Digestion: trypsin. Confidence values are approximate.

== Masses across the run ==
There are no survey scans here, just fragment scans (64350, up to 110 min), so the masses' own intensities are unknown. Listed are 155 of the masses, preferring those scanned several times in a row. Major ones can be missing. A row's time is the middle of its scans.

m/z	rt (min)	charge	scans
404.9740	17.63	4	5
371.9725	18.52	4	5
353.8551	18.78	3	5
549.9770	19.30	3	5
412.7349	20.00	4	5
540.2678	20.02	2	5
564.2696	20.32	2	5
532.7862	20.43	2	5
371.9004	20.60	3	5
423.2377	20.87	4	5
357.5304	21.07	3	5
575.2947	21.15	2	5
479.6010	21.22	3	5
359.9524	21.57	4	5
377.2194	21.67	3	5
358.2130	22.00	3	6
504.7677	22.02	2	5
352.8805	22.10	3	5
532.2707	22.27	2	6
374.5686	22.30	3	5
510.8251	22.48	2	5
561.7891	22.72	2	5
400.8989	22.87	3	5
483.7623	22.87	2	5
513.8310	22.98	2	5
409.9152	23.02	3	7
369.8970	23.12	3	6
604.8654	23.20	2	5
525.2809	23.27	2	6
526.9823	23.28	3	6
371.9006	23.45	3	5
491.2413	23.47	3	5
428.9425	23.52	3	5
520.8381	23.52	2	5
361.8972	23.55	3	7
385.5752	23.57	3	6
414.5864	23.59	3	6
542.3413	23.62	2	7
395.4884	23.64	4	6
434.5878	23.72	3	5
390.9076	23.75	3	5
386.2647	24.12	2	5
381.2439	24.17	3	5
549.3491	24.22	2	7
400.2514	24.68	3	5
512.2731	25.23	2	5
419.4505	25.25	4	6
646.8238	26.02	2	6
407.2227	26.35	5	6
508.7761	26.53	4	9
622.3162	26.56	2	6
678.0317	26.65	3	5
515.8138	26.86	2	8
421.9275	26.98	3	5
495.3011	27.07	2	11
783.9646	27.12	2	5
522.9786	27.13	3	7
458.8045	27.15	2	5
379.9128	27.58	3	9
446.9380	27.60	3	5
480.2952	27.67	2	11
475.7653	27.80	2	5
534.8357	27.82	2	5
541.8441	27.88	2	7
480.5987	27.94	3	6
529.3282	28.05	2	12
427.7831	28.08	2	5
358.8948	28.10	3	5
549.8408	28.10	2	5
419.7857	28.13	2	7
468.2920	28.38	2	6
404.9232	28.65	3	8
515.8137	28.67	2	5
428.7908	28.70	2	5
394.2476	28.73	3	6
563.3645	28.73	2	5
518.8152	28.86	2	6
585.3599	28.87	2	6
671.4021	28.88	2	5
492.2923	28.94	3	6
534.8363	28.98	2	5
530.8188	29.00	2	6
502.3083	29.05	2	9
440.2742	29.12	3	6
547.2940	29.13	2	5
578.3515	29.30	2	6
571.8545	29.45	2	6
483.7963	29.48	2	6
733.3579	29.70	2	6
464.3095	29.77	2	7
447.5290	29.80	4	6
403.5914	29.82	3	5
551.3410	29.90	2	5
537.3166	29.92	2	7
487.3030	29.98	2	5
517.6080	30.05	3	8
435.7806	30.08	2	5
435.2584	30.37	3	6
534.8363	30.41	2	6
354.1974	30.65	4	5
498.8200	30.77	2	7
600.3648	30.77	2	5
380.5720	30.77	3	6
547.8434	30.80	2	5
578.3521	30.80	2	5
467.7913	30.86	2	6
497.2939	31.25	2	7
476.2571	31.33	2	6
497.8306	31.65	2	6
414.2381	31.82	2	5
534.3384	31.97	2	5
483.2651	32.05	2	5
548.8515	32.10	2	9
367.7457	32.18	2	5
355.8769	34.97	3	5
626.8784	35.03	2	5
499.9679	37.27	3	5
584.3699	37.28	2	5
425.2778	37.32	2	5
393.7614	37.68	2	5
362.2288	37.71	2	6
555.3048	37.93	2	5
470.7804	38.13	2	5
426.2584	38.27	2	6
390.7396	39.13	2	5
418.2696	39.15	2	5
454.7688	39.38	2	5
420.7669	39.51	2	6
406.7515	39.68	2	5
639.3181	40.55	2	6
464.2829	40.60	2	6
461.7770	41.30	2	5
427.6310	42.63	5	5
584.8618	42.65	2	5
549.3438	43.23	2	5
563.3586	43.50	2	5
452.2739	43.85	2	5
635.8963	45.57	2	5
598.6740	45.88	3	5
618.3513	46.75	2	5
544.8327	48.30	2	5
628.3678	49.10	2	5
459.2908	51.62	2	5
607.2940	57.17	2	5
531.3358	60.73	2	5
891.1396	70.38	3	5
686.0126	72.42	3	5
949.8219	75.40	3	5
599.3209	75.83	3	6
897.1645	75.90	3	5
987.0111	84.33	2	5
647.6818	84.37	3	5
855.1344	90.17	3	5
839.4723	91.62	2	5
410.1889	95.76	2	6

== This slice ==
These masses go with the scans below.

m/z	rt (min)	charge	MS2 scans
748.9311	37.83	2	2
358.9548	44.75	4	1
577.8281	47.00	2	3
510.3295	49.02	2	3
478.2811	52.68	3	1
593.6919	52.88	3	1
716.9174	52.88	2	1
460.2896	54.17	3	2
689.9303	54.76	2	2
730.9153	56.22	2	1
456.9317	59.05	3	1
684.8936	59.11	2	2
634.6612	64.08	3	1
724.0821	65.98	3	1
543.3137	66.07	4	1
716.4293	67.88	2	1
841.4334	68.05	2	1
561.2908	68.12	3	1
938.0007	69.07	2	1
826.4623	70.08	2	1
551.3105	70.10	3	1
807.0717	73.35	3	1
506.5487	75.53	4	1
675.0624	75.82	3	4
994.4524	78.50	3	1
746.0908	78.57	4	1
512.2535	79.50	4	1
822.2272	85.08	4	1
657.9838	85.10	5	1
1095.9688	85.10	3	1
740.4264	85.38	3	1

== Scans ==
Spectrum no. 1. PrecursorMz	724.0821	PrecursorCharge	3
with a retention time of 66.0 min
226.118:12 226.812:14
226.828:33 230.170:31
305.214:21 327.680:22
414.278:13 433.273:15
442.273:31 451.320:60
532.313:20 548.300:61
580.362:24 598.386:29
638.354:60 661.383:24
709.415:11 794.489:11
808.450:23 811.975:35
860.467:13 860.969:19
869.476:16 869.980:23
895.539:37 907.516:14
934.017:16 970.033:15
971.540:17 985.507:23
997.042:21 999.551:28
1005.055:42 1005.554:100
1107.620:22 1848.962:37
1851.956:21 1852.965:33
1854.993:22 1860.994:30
Best match: (+304.21)-QDIFVRPDTTLEK(+304.21)
Estimated confidence: almost certain, 99%
Assigned peaks: whole tag at 305.214, b1 at 433.273, y1 at 451.320, b6(2+) at 532.313, b2 at 548.300, y2 at 580.362, b8(2+) at 638.354, b3 at 661.383, y4 at 794.489, b4 at 808.450, y11(2+) at 811.975, b12(2+) at 860.467, y12-17(2+) at 860.969, y5 at 895.539, b5 at 907.516, y7 at 1107.620

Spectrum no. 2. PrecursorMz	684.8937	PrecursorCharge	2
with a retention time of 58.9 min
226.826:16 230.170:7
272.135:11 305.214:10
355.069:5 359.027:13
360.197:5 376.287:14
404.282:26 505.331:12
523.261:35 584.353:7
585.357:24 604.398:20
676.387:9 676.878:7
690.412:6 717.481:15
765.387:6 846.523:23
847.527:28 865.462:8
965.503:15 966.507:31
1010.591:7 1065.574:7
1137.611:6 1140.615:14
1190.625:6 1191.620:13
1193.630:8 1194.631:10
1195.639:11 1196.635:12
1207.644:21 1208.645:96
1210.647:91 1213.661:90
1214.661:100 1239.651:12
Best match: (+304.21)-VTVIEYANR
Estimated confidence: almost certain, 99%
Assigned peaks: y2-17 at 272.135, whole tag at 305.214, y3 at 360.197, a1 at 376.287, b1 at 404.282, b2 at 505.331, y4 at 523.261, b3 at 604.398, b4 at 717.481, y6 at 765.387, b5 at 846.523, y8 at 965.503

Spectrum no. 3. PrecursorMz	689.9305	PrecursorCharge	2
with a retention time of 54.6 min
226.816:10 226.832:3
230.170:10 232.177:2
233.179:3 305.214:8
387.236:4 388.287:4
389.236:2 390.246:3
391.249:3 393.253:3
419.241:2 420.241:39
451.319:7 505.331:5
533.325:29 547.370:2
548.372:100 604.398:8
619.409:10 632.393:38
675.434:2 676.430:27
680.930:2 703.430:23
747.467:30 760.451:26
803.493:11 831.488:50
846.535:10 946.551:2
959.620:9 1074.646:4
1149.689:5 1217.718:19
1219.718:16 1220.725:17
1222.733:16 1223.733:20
Best match: (+304.21)-DLVAGAPK(+304.21)
Estimated confidence: almost certain, 99%
Assigned peaks: whole tag at 305.214, b1 at 420.241, y1 at 451.319, a2 at 505.331, b2 at 533.325, y2 at 548.372, a3 at 604.398, y3 at 619.409, b3 at 632.393, a4 at 675.434, y4 at 676.430, prec-18(2+) at 680.930, b4 at 703.430, y5 at 747.467, b5 at 760.451, a6 at 803.493, b6 at 831.488, y6 at 846.535, y7 at 959.620

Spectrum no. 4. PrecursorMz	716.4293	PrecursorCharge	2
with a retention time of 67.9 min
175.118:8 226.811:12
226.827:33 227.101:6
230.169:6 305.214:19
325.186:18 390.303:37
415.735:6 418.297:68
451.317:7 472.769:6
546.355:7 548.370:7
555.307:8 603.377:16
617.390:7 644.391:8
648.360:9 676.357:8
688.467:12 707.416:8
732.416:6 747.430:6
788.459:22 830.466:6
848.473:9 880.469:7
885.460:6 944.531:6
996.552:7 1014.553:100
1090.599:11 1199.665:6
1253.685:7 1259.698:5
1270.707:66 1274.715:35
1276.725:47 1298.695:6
Best match: (+304.21)-IPEAQTILSR
Estimated confidence: highly likely, 90%
Assigned peaks: y1 at 175.118, whole tag at 305.214, a1 at 390.303, b1 at 418.297, b3 at 644.391, prec-18(2+) at 707.416, y7 at 788.459, b6 at 944.531, y9-18 at 996.552, y9 at 1014.553

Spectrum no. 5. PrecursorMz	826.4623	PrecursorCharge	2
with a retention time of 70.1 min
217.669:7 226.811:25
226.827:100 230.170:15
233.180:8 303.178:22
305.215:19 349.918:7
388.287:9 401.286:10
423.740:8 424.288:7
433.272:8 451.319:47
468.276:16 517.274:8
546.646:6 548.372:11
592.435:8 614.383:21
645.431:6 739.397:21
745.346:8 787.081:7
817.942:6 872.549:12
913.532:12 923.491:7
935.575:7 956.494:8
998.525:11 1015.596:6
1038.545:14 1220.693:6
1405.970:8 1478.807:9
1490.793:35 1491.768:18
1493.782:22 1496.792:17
Best match: (+304.21)-YGVDLADYK(+304.21)
Estimated confidence: highly likely, 95%
Assigned peaks: whole tag at 305.215, y1 at 451.319, b1 at 468.276, y2 at 614.383, b4 at 739.397, prec-17(2+) at 817.942, y5 at 913.532, b7 at 1038.545

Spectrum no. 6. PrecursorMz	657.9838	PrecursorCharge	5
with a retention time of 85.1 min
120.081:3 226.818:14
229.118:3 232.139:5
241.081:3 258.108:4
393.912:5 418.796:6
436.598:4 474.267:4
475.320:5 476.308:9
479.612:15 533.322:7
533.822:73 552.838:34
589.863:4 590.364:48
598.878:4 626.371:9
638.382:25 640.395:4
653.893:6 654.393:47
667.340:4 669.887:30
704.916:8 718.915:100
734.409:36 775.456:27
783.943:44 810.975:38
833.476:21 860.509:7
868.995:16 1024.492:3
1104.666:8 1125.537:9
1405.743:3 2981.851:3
Best match: (+304.21)-VK(+304.21)DDLQELAVVESFPTK(+304.21)IEGR
Estimated confidence: almost certain, 99%
Assigned peaks: immonium F at 120.081, DL internal at 229.118, y2 at 232.139, QE internal at 258.108, b2(2+) at 418.796, y4 at 474.267, b3(2+) at 476.308, b4(2+) at 533.822, y7(2+) at 552.838, b5(2+) at 590.364, y8(2+) at 626.371, b6(2+) at 654.393, y9(2+) at 669.887, b7(2+) at 718.915, y10(2+) at 734.409, b8(2+) at 775.456, y11(2+) at 783.943, b9(2+) at 810.975, y12(2+) at 833.476, b10(2+) at 860.509, y13(2+) at 868.995, y7 at 1104.666

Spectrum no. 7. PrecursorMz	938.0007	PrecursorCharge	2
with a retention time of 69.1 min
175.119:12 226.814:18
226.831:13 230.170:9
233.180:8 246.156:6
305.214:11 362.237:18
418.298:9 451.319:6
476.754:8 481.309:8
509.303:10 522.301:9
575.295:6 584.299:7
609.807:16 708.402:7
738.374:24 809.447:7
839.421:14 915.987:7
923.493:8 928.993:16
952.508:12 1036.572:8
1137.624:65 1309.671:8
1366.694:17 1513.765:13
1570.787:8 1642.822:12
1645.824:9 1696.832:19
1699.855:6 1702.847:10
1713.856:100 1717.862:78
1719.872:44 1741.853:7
Best match: (+304.21)-GFGGDTLNTSVYIAR
Estimated confidence: almost certain, 99%
Assigned peaks: y1 at 175.119, y2 at 246.156, whole tag at 305.214, b1 at 362.237, a2 at 481.309, b2 at 509.303, y4 at 522.301, y6 at 708.402, b5 at 738.374, y7 at 809.447, b6 at 839.421, y8 at 923.493, prec-18(2+) at 928.993, b7 at 952.508, y9 at 1036.572, y10 at 1137.624, y12 at 1309.671, y13 at 1366.694, y14 at 1513.765

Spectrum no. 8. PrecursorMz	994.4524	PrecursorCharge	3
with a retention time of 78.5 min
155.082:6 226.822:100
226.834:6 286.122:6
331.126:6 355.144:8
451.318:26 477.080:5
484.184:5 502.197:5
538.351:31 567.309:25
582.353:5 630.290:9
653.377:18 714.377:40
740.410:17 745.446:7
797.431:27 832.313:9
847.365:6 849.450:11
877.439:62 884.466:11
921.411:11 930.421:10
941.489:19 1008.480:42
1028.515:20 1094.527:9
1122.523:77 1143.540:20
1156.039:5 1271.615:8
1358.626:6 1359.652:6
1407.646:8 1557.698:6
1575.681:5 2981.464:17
Best match: (+304.21)-FDFYMNPGMSESQDSGSGSDSK(+304.21)
Estimated confidence: almost certain, 99%
Assigned peaks: PG internal at 155.082, PGM internal at 286.122, SQD internal at 331.126, y1 at 451.318, PGMSE internal at 502.197, y2 at 538.351, b2 at 567.309, y3 at 653.377, b3 at 714.377, y4 at 740.410, y5 at 797.431, a4 at 849.450, b4 at 877.439, y6 at 884.466, y16-18(2+) at 921.411, y16(2+) at 930.421, y7 at 941.489, b5 at 1008.480, y8 at 1028.515, a6 at 1094.527, b6 at 1122.523, y9 at 1143.540, y11 at 1358.626, b9 at 1407.646

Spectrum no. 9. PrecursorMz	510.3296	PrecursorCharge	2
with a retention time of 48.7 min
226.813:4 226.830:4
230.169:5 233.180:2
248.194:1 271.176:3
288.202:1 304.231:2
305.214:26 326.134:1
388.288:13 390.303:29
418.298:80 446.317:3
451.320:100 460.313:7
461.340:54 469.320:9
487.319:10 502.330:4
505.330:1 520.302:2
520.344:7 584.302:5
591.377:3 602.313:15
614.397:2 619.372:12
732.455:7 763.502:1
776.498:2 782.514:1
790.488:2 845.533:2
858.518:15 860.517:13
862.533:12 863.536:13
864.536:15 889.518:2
Best match: (+304.21)-TGGVILR
Estimated confidence: highly likely, 90%
Assigned peaks: y2-17 at 271.176, y2 at 288.202, whole tag at 305.214, b3 at 520.302, a4 at 591.377, y6 at 614.397, b4 at 619.372, b5 at 732.455, b6 at 845.533

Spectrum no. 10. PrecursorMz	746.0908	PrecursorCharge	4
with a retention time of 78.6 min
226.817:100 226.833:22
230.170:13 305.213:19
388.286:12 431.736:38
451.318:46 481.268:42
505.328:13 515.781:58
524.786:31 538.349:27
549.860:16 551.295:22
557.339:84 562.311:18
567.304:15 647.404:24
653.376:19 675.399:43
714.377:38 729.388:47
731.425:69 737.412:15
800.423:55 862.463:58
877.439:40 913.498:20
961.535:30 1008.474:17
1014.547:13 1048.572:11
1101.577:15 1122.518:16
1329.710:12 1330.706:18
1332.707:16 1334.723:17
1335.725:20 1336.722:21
The same neutral mass as scan 8, in a different charge state and at about the same time. Shared peaks include scan 8's b2, b3, b4, b5, b6, y1, y2 and y3.
Best match: (+304.21)-FDFYMNPGMSESQDSGSGSDSK(+304.21)
Estimated confidence: highly likely, 90%
Assigned peaks: whole tag at 305.213, y1 at 451.318, y2 at 538.349, b2 at 567.304, y3 at 653.376, b3 at 714.377, b4 at 877.439, b5 at 1008.474, b6 at 1122.518

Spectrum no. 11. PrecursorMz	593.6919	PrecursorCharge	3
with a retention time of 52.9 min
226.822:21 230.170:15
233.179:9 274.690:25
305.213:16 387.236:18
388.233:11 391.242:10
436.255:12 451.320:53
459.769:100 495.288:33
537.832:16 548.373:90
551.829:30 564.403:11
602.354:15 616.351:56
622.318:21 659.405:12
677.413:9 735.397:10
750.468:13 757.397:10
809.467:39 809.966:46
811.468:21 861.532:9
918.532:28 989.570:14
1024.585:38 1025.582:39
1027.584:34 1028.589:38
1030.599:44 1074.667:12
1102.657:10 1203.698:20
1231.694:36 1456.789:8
Best match: (+304.21)-RTLGADALEPK(+304.21)
Estimated confidence: almost certain, 99%
Assigned peaks: y2(2+) at 274.690, whole tag at 305.213, y4-17(2+) at 387.236, y1 at 451.320, b6(2+) at 459.769, b7(2+) at 495.288, y2 at 548.373, b8(2+) at 551.829, b9(2+) at 616.351, y3-18 at 659.405, y3 at 677.413, y5 at 861.532, b6 at 918.532, b7 at 989.570, b8 at 1102.657, a9 at 1203.698, b9 at 1231.694

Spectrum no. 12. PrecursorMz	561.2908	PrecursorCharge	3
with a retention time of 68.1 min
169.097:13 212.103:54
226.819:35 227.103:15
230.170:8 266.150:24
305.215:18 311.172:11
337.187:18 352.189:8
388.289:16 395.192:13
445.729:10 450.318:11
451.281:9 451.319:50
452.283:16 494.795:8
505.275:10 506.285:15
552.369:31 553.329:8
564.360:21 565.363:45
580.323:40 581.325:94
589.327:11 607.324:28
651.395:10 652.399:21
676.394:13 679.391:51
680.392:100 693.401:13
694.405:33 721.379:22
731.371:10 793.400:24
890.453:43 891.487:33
Best match: (+304.21)-GSGTNAPWGFEVR
Estimated confidence: highly likely, 90%
Assigned peaks: whole tag at 305.215, y7(2+) at 445.729, b3 at 506.285, b4-18 at 589.327, y5 at 607.324, b5 at 721.379, y6 at 793.400, y7 at 890.453

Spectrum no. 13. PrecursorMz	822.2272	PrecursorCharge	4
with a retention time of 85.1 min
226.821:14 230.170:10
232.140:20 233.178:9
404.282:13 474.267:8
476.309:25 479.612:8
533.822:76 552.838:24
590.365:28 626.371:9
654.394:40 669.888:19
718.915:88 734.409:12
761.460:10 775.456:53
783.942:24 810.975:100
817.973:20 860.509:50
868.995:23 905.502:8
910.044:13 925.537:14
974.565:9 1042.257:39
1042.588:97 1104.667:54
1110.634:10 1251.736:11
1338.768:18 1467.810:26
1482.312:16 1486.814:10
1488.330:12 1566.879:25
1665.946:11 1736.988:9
The same neutral mass as scan 6, in a different charge state and at about the same time. The peaks in common include that scan's y4, y7, y7(2+), y8(2+), y9(2+), y10(2+), y11(2+) and y13(2+).
Best match: (+304.21)-VK(+304.21)DDLQELAVVESFPTK(+304.21)IEGR
Estimated confidence: almost certain, 99%
Assigned peaks: y2 at 232.140, b1 at 404.282, y4 at 474.267, b3(2+) at 476.309, b4(2+) at 533.822, y7(2+) at 552.838, b5(2+) at 590.365, y8(2+) at 626.371, b6(2+) at 654.394, y9(2+) at 669.888, b7(2+) at 718.915, y10(2+) at 734.409, b8(2+) at 775.456, y11(2+) at 783.942, b9(2+) at 810.975, prec-17(4+) at 817.973, b10(2+) at 860.509, y13(2+) at 868.995, b11(2+) at 910.044, y14(2+) at 925.537, b12(2+) at 974.565, y7 at 1104.667, y17(2+) at 1110.634, y8 at 1251.736, y9 at 1338.768, y10 at 1467.810, y11 at 1566.879, y12 at 1665.946, y13 at 1736.988

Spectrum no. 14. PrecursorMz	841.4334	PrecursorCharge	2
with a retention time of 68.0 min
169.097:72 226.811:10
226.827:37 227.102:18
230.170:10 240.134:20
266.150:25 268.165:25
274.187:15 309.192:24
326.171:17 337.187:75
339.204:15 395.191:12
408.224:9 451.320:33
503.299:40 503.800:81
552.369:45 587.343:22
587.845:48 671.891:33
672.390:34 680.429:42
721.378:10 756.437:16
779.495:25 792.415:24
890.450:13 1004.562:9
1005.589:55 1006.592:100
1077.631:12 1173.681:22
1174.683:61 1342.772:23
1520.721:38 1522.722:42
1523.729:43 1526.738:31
Best match: (+304.21)-GSGTNAPWGFEVR
Estimated confidence: highly likely, 90%
Assigned peaks: y2 at 274.187, b5 at 721.378, b6 at 792.415, y7 at 890.450

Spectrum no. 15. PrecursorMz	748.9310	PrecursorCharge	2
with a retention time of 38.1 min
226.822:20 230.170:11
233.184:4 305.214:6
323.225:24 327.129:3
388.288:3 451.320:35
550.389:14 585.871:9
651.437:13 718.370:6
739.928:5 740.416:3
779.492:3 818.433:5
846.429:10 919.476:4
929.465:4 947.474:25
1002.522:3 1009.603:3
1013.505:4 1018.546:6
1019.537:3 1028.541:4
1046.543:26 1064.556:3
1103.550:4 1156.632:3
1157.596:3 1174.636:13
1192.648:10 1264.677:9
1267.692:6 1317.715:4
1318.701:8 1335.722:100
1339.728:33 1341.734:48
Best match: no peptide assigned

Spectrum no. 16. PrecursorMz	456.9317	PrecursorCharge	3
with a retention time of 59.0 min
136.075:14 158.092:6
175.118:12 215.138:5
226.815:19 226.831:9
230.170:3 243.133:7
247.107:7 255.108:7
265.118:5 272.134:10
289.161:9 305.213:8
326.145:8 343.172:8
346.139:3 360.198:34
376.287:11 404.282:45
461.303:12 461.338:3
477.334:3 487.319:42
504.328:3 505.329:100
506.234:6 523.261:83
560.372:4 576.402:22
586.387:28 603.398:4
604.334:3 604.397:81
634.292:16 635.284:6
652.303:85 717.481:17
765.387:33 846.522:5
Same neutral mass as scan 2, at another charge and at about the same time. The peaks in common include scan 2's b1, b2, b3, b4, b5, y3, y4 and y6.
Best match: (+304.21)-VTVIEYANR
Estimated confidence: almost certain, 99%
Assigned peaks: immonium Y at 136.075, y1-17 at 158.092, y1 at 175.118, IE-28 internal at 215.138, IE internal at 243.133, y2-17 at 272.134, y2 at 289.161, whole tag at 305.213, y3-17 at 343.172, y3 at 360.198, a1 at 376.287, b1 at 404.282, a2 at 477.334, b2-18 at 487.319, b2 at 505.329, y4-17 at 506.234, y4 at 523.261, a3 at 576.402, b3-18 at 586.387, b3 at 604.397, y5-18 at 634.292, y5 at 652.303, b4 at 717.481, y6 at 765.387, b5 at 846.522

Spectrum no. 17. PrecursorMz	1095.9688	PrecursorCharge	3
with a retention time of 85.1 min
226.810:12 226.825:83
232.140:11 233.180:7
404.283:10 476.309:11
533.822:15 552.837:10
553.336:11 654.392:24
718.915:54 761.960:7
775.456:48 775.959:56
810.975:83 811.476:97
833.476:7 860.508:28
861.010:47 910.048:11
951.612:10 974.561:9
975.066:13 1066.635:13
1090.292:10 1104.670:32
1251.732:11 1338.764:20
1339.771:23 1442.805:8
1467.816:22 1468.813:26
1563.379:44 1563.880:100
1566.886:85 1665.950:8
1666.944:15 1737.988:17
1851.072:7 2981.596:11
The same neutral mass as scan 6, at another charge and at about the same time. Recurring here: that scan's b7(2+), b8(2+), b9(2+), b10(2+), y2, y7, y7(2+) and y12(2+).
Best match: (+304.21)-VK(+304.21)DDLQELAVVESFPTK(+304.21)IEGR
Estimated confidence: almost certain, 99%
Assigned peaks: y2 at 232.140, b1 at 404.283, b3(2+) at 476.309, b4(2+) at 533.822, y7(2+) at 552.837, y7(2+) M+1 at 553.336, b6(2+) at 654.392, b7(2+) at 718.915, b8(2+) at 775.456, b8(2+) M+1 at 775.959, b9(2+) at 810.975, b9(2+) M+1 at 811.476, y12(2+) at 833.476, b10(2+) at 860.508, b10(2+) M+1 at 861.010, b11(2+) at 910.048, b3 at 951.612, b12(2+) at 974.561, b12(2+) M+1 at 975.066, b4 at 1066.635, prec-17(3+) at 1090.292, y7 at 1104.670, y8 at 1251.732, y9 at 1338.764, y9 M+1 at 1339.771, y10 at 1467.816, y10 M+1 at 1468.813, y11 at 1566.886, y12 at 1665.950

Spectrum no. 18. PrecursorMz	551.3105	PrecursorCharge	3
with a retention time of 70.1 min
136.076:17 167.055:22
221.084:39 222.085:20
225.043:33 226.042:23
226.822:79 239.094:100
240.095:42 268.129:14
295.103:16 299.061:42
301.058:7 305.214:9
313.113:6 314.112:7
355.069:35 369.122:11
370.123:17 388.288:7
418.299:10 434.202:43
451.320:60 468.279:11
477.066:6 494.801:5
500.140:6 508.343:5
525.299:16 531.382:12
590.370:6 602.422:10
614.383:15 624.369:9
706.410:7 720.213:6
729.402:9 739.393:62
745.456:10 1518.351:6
Same neutral mass as scan 5, at another charge and at about the same time. The peaks in common include that scan's b1, b4, y1 and y2.
Best match: (+304.21)-YGVDLADYK(+304.21)
Estimated confidence: almost certain, 99%
Assigned peaks: immonium Y at 136.076, whole tag at 305.214, y1 at 451.320, b1 at 468.279, b2 at 525.299, y2 at 614.383, b3 at 624.369, b4 at 739.393

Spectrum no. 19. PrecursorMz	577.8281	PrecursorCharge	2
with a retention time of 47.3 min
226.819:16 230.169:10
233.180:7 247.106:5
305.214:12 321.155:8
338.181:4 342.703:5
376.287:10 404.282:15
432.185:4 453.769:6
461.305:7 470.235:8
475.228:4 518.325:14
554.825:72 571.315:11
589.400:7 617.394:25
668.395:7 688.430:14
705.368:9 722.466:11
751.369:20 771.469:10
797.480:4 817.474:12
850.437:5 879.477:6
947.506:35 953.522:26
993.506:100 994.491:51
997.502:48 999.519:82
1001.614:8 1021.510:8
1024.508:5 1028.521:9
Best match: (+304.21)-VGGVAT(+27.99)YR
Estimated confidence: highly likely, 90%
Assigned peaks: whole tag at 305.214, y2-17 at 321.155, y2 at 338.181, a1 at 376.287, b1 at 404.282, b2 at 461.305, b3 at 518.325, a4 at 589.400, b4 at 617.394, b5 at 688.430, y7 at 751.369, b6 at 817.474

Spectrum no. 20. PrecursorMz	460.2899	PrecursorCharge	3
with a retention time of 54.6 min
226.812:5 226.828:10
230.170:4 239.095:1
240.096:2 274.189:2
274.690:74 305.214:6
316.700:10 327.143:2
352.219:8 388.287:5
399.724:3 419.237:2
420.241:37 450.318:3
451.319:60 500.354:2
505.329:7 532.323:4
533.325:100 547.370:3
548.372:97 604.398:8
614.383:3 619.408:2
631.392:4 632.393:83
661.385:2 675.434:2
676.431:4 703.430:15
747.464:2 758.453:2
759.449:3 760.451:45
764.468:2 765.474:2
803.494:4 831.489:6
Same neutral mass as scan 3, at another charge and at about the same time. Recurring here: that scan's b4, b5, b6, y1, y2, y3, y4 and y5.
Best match: (+304.21)-DLVAGAPK(+304.21)
Estimated confidence: almost certain, 99%
Assigned peaks: y2(2+) at 274.690, whole tag at 305.214, b1 at 420.241, y1 at 451.319, a2 at 505.329, b2 at 533.325, y2 at 548.372, a3 at 604.398, b3-18 at 614.383, y3 at 619.408, b3 at 632.393, a4 at 675.434, y4 at 676.431, b4 at 703.430, y5 at 747.464, b5 at 760.451, a6 at 803.494, b6 at 831.489

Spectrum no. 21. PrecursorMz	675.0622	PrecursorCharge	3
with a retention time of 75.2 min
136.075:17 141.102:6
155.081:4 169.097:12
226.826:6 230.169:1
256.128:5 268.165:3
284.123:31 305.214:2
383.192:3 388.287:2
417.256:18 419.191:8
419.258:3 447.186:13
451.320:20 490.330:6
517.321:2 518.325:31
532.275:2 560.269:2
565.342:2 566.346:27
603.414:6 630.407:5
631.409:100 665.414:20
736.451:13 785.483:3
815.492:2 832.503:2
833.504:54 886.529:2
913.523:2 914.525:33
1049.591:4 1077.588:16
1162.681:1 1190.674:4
Best match: (+304.21)-GGVIPGEYIPAVDK(+304.21)
Estimated confidence: almost certain, 99%
Assigned peaks: immonium Y at 136.075, PA-28 internal at 141.102, PG internal at 155.081, PA internal at 169.097, IPG internal at 268.165, PGE internal at 284.123, whole tag at 305.214, PAVD internal at 383.192, y5(2+) at 417.256, b2 at 419.258, PGEY internal at 447.186, y1 at 451.320, a3 at 490.330, b3 at 518.325, PGEYI internal at 560.269, y2 at 566.346, a4 at 603.414, b4 at 631.409, y3 at 665.414, y4 at 736.451, b6 at 785.483, y5-18 at 815.492, y5 at 833.504, a7 at 886.529, b7 at 914.525, a8 at 1049.591, b8 at 1077.588, a9 at 1162.681, b9 at 1190.674

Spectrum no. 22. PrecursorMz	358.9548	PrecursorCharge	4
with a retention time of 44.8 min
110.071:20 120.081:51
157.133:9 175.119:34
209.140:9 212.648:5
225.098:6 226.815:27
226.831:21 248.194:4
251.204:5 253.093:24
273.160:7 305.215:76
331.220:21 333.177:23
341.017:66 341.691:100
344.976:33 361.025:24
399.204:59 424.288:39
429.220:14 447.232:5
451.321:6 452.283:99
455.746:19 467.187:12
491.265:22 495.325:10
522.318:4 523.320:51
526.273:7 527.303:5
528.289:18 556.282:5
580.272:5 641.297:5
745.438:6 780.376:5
Best match: (+304.21)-FAIDHVDRR
Estimated confidence: almost certain, 99%
Assigned peaks: immonium H at 110.071, immonium F at 120.081, y1 at 175.119, DH-28 internal at 225.098, DH internal at 253.093, y4(2+) at 273.160, whole tag at 305.215, y2 at 331.220, y5-17(2+) at 333.177, y5(2+) at 341.691, y6(2+) at 399.204, a1 at 424.288, y3-17 at 429.220, y7-17(2+) at 447.232, b1 at 452.283, y7(2+) at 455.746, DHVD internal at 467.187, y8(2+) at 491.265, a2 at 495.325, b2 at 523.320, y4-18 at 527.303, y4-17 at 528.289, y6-17 at 780.376

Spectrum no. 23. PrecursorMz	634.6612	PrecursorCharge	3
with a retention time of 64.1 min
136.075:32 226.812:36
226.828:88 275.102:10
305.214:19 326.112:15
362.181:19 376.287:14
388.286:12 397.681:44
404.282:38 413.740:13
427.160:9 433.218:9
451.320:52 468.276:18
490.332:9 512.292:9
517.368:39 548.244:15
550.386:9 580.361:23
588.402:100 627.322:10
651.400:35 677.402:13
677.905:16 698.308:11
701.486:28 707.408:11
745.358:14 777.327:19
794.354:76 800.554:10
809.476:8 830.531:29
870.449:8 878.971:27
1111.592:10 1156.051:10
Best match: (+304.21)-VIAIEYDPNRTC(+47.98)R
Estimated confidence: highly likely, 85%
Assigned peaks: immonium Y at 136.075, whole tag at 305.214, y2 at 326.112, a1 at 376.287, y6(2+) at 397.681, b1 at 404.282, y3 at 427.160, b2 at 517.368, b3 at 588.402, b4 at 701.486, y6-17 at 777.327, y6 at 794.354, b5 at 830.531

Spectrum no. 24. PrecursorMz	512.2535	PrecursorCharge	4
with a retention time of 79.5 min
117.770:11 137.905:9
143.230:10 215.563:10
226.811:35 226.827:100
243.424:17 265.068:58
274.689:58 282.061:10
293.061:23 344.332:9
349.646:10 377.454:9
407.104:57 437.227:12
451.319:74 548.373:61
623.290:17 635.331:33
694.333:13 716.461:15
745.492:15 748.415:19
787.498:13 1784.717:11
Best match: unknown

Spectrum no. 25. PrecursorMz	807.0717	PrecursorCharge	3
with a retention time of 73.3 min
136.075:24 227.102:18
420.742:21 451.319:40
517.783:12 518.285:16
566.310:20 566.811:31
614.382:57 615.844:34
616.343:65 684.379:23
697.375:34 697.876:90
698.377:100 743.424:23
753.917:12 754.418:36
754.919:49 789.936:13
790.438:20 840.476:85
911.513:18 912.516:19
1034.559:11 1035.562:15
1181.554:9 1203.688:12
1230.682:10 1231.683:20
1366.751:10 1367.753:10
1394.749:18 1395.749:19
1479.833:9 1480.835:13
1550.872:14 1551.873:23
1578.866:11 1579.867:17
Best match: (+304.21)-MAQQVYAAAPNFYEQEVR
Estimated confidence: about even, 60%
Assigned peaks: immonium Y at 136.075, y9 at 1181.554
Further peaks fit a co-eluting peptide: (+304.21)-MREEIAPVYLAPEYK(+304.21) (3+), giving y1 at 451.319, y2 at 614.382, y3 at 743.424, y4 at 840.476, y5 at 911.513, b6 at 1034.559, b8 at 1230.682

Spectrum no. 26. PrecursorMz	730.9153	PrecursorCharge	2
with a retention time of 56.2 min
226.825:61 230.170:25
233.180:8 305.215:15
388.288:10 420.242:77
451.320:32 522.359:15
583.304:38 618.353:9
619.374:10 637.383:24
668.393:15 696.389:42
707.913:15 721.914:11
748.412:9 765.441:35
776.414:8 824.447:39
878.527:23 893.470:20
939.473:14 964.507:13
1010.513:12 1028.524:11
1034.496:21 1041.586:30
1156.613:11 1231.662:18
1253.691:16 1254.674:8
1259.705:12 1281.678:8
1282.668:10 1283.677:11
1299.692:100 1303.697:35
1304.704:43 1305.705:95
Best match: (+304.21)-DYLQS(+27.99)AK(+304.21)
Estimated confidence: highly likely, 90%
Assigned peaks: whole tag at 305.215, b1 at 420.242, y1 at 451.320, y2 at 522.359, b2 at 583.304, y3-18 at 619.374, y3 at 637.383, a3 at 668.393, b3 at 696.389, prec-18(2+) at 721.914, y4-17 at 748.412, y4 at 765.441, b4 at 824.447, y5 at 878.527, b5 at 939.473, b6 at 1010.513, y6 at 1041.586

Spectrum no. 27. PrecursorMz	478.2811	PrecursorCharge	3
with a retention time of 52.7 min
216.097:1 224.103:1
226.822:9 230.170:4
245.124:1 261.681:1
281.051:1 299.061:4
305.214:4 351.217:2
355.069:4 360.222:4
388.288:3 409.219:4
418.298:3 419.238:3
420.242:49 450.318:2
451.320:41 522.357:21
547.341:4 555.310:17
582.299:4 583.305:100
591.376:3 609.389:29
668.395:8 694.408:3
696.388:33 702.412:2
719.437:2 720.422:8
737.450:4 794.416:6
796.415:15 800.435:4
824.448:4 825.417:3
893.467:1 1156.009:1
Relative to scan 26, the neutral mass is about 27.99 Da lighter. Recurring here: that scan's b1, b2, b3, b4, y1 and y2. Shifted by that mass: scan 26's y3 to 609.389, y4 to 737.450.
Best match: (+304.21)-DYLQSAK(+304.21)
Estimated confidence: almost certain, 99%
Assigned peaks: QS internal at 216.097, y2(2+) at 261.681, whole tag at 305.214, y4-18(2+) at 360.222, b1 at 420.242, y1 at 451.320, y2 at 522.357, a2 at 555.310, b2 at 583.305, y3-18 at 591.376, y3 at 609.389, a3 at 668.395, b3 at 696.388, y4-18 at 719.437, y4-17 at 720.422, y4 at 737.450, b4 at 824.448, b5-18 at 893.467

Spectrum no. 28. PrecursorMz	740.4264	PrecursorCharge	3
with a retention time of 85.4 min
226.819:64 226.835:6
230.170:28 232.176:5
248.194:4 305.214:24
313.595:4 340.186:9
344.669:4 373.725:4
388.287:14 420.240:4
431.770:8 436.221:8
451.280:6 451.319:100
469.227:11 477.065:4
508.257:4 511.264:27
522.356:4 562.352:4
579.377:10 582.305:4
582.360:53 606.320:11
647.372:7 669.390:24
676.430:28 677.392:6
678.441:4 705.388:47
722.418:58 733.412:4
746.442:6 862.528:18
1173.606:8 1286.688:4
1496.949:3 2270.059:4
Best match: (+304.21)-DWVPLEEIAPSVQK(+304.21)
Estimated confidence: almost certain, 99%
Assigned peaks: whole tag at 305.214, PLE internal at 340.186, b1 at 420.240, y5(2+) at 431.770, y1 at 451.319, PLEE internal at 469.227, y2-17 at 562.352, y2 at 579.377, b2 at 606.320, a3 at 677.392, y3 at 678.441, b3 at 705.388, y5 at 862.528, b7 at 1173.606, b8 at 1286.688

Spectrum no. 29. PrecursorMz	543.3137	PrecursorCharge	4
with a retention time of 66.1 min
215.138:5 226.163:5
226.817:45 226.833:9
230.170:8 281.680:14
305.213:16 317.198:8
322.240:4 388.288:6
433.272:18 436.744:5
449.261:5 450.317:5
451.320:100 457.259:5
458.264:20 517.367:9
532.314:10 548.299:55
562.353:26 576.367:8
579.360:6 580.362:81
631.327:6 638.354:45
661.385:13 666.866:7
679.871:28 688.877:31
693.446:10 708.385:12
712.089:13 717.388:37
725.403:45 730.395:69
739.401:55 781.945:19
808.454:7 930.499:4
The same neutral mass as scan 1, in a different charge state and at about the same time. Recurring here: scan 1's b1, b2, b3, b4, b6(2+), b8(2+), y1 and y2.
Best match: (+304.21)-QDIFVRPDTTLEK(+304.21)
Estimated confidence: almost certain, 99%
Assigned peaks: TL internal at 215.138, y1(2+) at 226.163, y2-18(2+) at 281.680, whole tag at 305.213, b1 at 433.272, y1 at 451.320, b6(2+) at 532.314, b2 at 548.299, y2-18 at 562.353, y2 at 580.362, b8(2+) at 638.354, b3 at 661.385, b9-18(2+) at 679.871, b9(2+) at 688.877, y3 at 693.446, b10-18(2+) at 730.395, b10(2+) at 739.401, b4 at 808.454

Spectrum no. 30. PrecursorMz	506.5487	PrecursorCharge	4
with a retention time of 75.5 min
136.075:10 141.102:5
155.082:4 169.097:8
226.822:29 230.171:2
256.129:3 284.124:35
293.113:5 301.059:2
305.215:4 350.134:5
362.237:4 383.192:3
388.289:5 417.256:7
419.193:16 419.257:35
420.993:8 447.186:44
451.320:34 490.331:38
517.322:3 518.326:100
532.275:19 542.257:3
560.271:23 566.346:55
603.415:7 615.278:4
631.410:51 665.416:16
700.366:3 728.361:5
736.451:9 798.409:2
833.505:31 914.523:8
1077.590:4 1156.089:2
Same neutral mass as scan 21, in a different charge state and at about the same time. Recurring here: that scan's b7, b8, y1, y2, y3, y4, y5 and y5(2+).
Best match: (+304.21)-GGVIPGEYIPAVDK(+304.21)
Estimated confidence: almost certain, 99%
Assigned peaks: immonium Y at 136.075, PA-28 internal at 141.102, PG internal at 155.082, PA internal at 169.097, PGE internal at 284.124, EY internal at 293.113, whole tag at 305.215, GEY internal at 350.134, b1 at 362.237, PAVD internal at 383.192, y5(2+) at 417.256, b2 at 419.257, PGEY internal at 447.186, y1 at 451.320, a3 at 490.331, b3 at 518.326, PGEYI internal at 560.271, y2 at 566.346, a4 at 603.415, b4 at 631.410, y3 at 665.416, y4 at 736.451, y5 at 833.505, b7 at 914.523, b8 at 1077.590

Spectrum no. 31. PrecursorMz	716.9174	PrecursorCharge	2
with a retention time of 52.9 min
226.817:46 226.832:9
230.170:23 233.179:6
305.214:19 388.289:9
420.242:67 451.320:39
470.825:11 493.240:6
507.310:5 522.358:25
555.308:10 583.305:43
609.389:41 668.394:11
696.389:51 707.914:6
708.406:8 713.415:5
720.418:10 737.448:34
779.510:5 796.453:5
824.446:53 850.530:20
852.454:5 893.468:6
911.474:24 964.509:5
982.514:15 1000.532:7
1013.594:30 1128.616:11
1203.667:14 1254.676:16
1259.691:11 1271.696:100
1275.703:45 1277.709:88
Same neutral mass as scan 27, in a different charge state and at about the same time. Recurring here: scan 27's b1, b2, b3, b4, y1, y2, y3 and y4.
Best match: (+304.21)-DYLQSAK(+304.21)
Estimated confidence: almost certain, 99%
Assigned peaks: whole tag at 305.214, b1 at 420.242, y1 at 451.320, y2 at 522.358, a2 at 555.308, b2 at 583.305, y3 at 609.389, a3 at 668.394, b3 at 696.389, prec-18(2+) at 707.914, prec-17(2+) at 708.406, y4-17 at 720.418, y4 at 737.448, a4 at 796.453, b4 at 824.446, y5 at 850.530, b5-18 at 893.468, b5 at 911.474, b6-18 at 964.509, b6 at 982.514, y6 at 1013.594

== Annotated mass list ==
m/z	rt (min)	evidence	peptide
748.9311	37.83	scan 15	no label
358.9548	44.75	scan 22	(+304.21)-FAIDHVDRR
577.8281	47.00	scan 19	(+304.21)-VGGVAT(+27.99)YR
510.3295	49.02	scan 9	(+304.21)-TGGVILR
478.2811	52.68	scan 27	(+304.21)-DYLQSAK(+304.21)
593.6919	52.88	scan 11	(+304.21)-RTLGADALEPK(+304.21)
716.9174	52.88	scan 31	(+304.21)-DYLQSAK(+304.21)
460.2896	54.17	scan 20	(+304.21)-DLVAGAPK(+304.21)
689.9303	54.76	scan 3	(+304.21)-DLVAGAPK(+304.21)
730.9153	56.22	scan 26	(+304.21)-DYLQS(+27.99)AK(+304.21)
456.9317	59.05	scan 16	(+304.21)-VTVIEYANR
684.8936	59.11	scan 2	(+304.21)-VTVIEYANR
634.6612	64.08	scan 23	(+304.21)-VIAIEYDPNRTC(+47.98)R
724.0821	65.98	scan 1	(+304.21)-QDIFVRPDTTLEK(+304.21)
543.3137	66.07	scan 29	(+304.21)-QDIFVRPDTTLEK(+304.21)
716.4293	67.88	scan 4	(+304.21)-IPEAQTILSR
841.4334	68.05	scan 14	(+304.21)-GSGTNAPWGFEVR
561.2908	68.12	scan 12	(+304.21)-GSGTNAPWGFEVR
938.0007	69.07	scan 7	(+304.21)-GFGGDTLNTSVYIAR
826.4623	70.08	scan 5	(+304.21)-YGVDLADYK(+304.21)
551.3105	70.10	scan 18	(+304.21)-YGVDLADYK(+304.21)
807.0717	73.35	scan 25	(+304.21)-MAQQVYAAAPNFYEQEVR (uncertain)
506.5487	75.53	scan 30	(+304.21)-GGVIPGEYIPAVDK(+304.21)
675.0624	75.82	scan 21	(+304.21)-GGVIPGEYIPAVDK(+304.21)
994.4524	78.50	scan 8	(+304.21)-FDFYMNPGMSESQDSGSGSDSK(+304.21)
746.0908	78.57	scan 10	(+304.21)-FDFYMNPGMSESQDSGSGSDSK(+304.21)
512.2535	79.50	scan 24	no label
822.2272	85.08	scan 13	(+304.21)-VK(+304.21)DDLQELAVVESFPTK(+304.21)IEGR
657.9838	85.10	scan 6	(+304.21)-VK(+304.21)DDLQELAVVESFPTK(+304.21)IEGR
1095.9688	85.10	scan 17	(+304.21)-VK(+304.21)DDLQELAVVESFPTK(+304.21)IEGR
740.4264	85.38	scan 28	(+304.21)-DWVPLEEIAPSVQK(+304.21)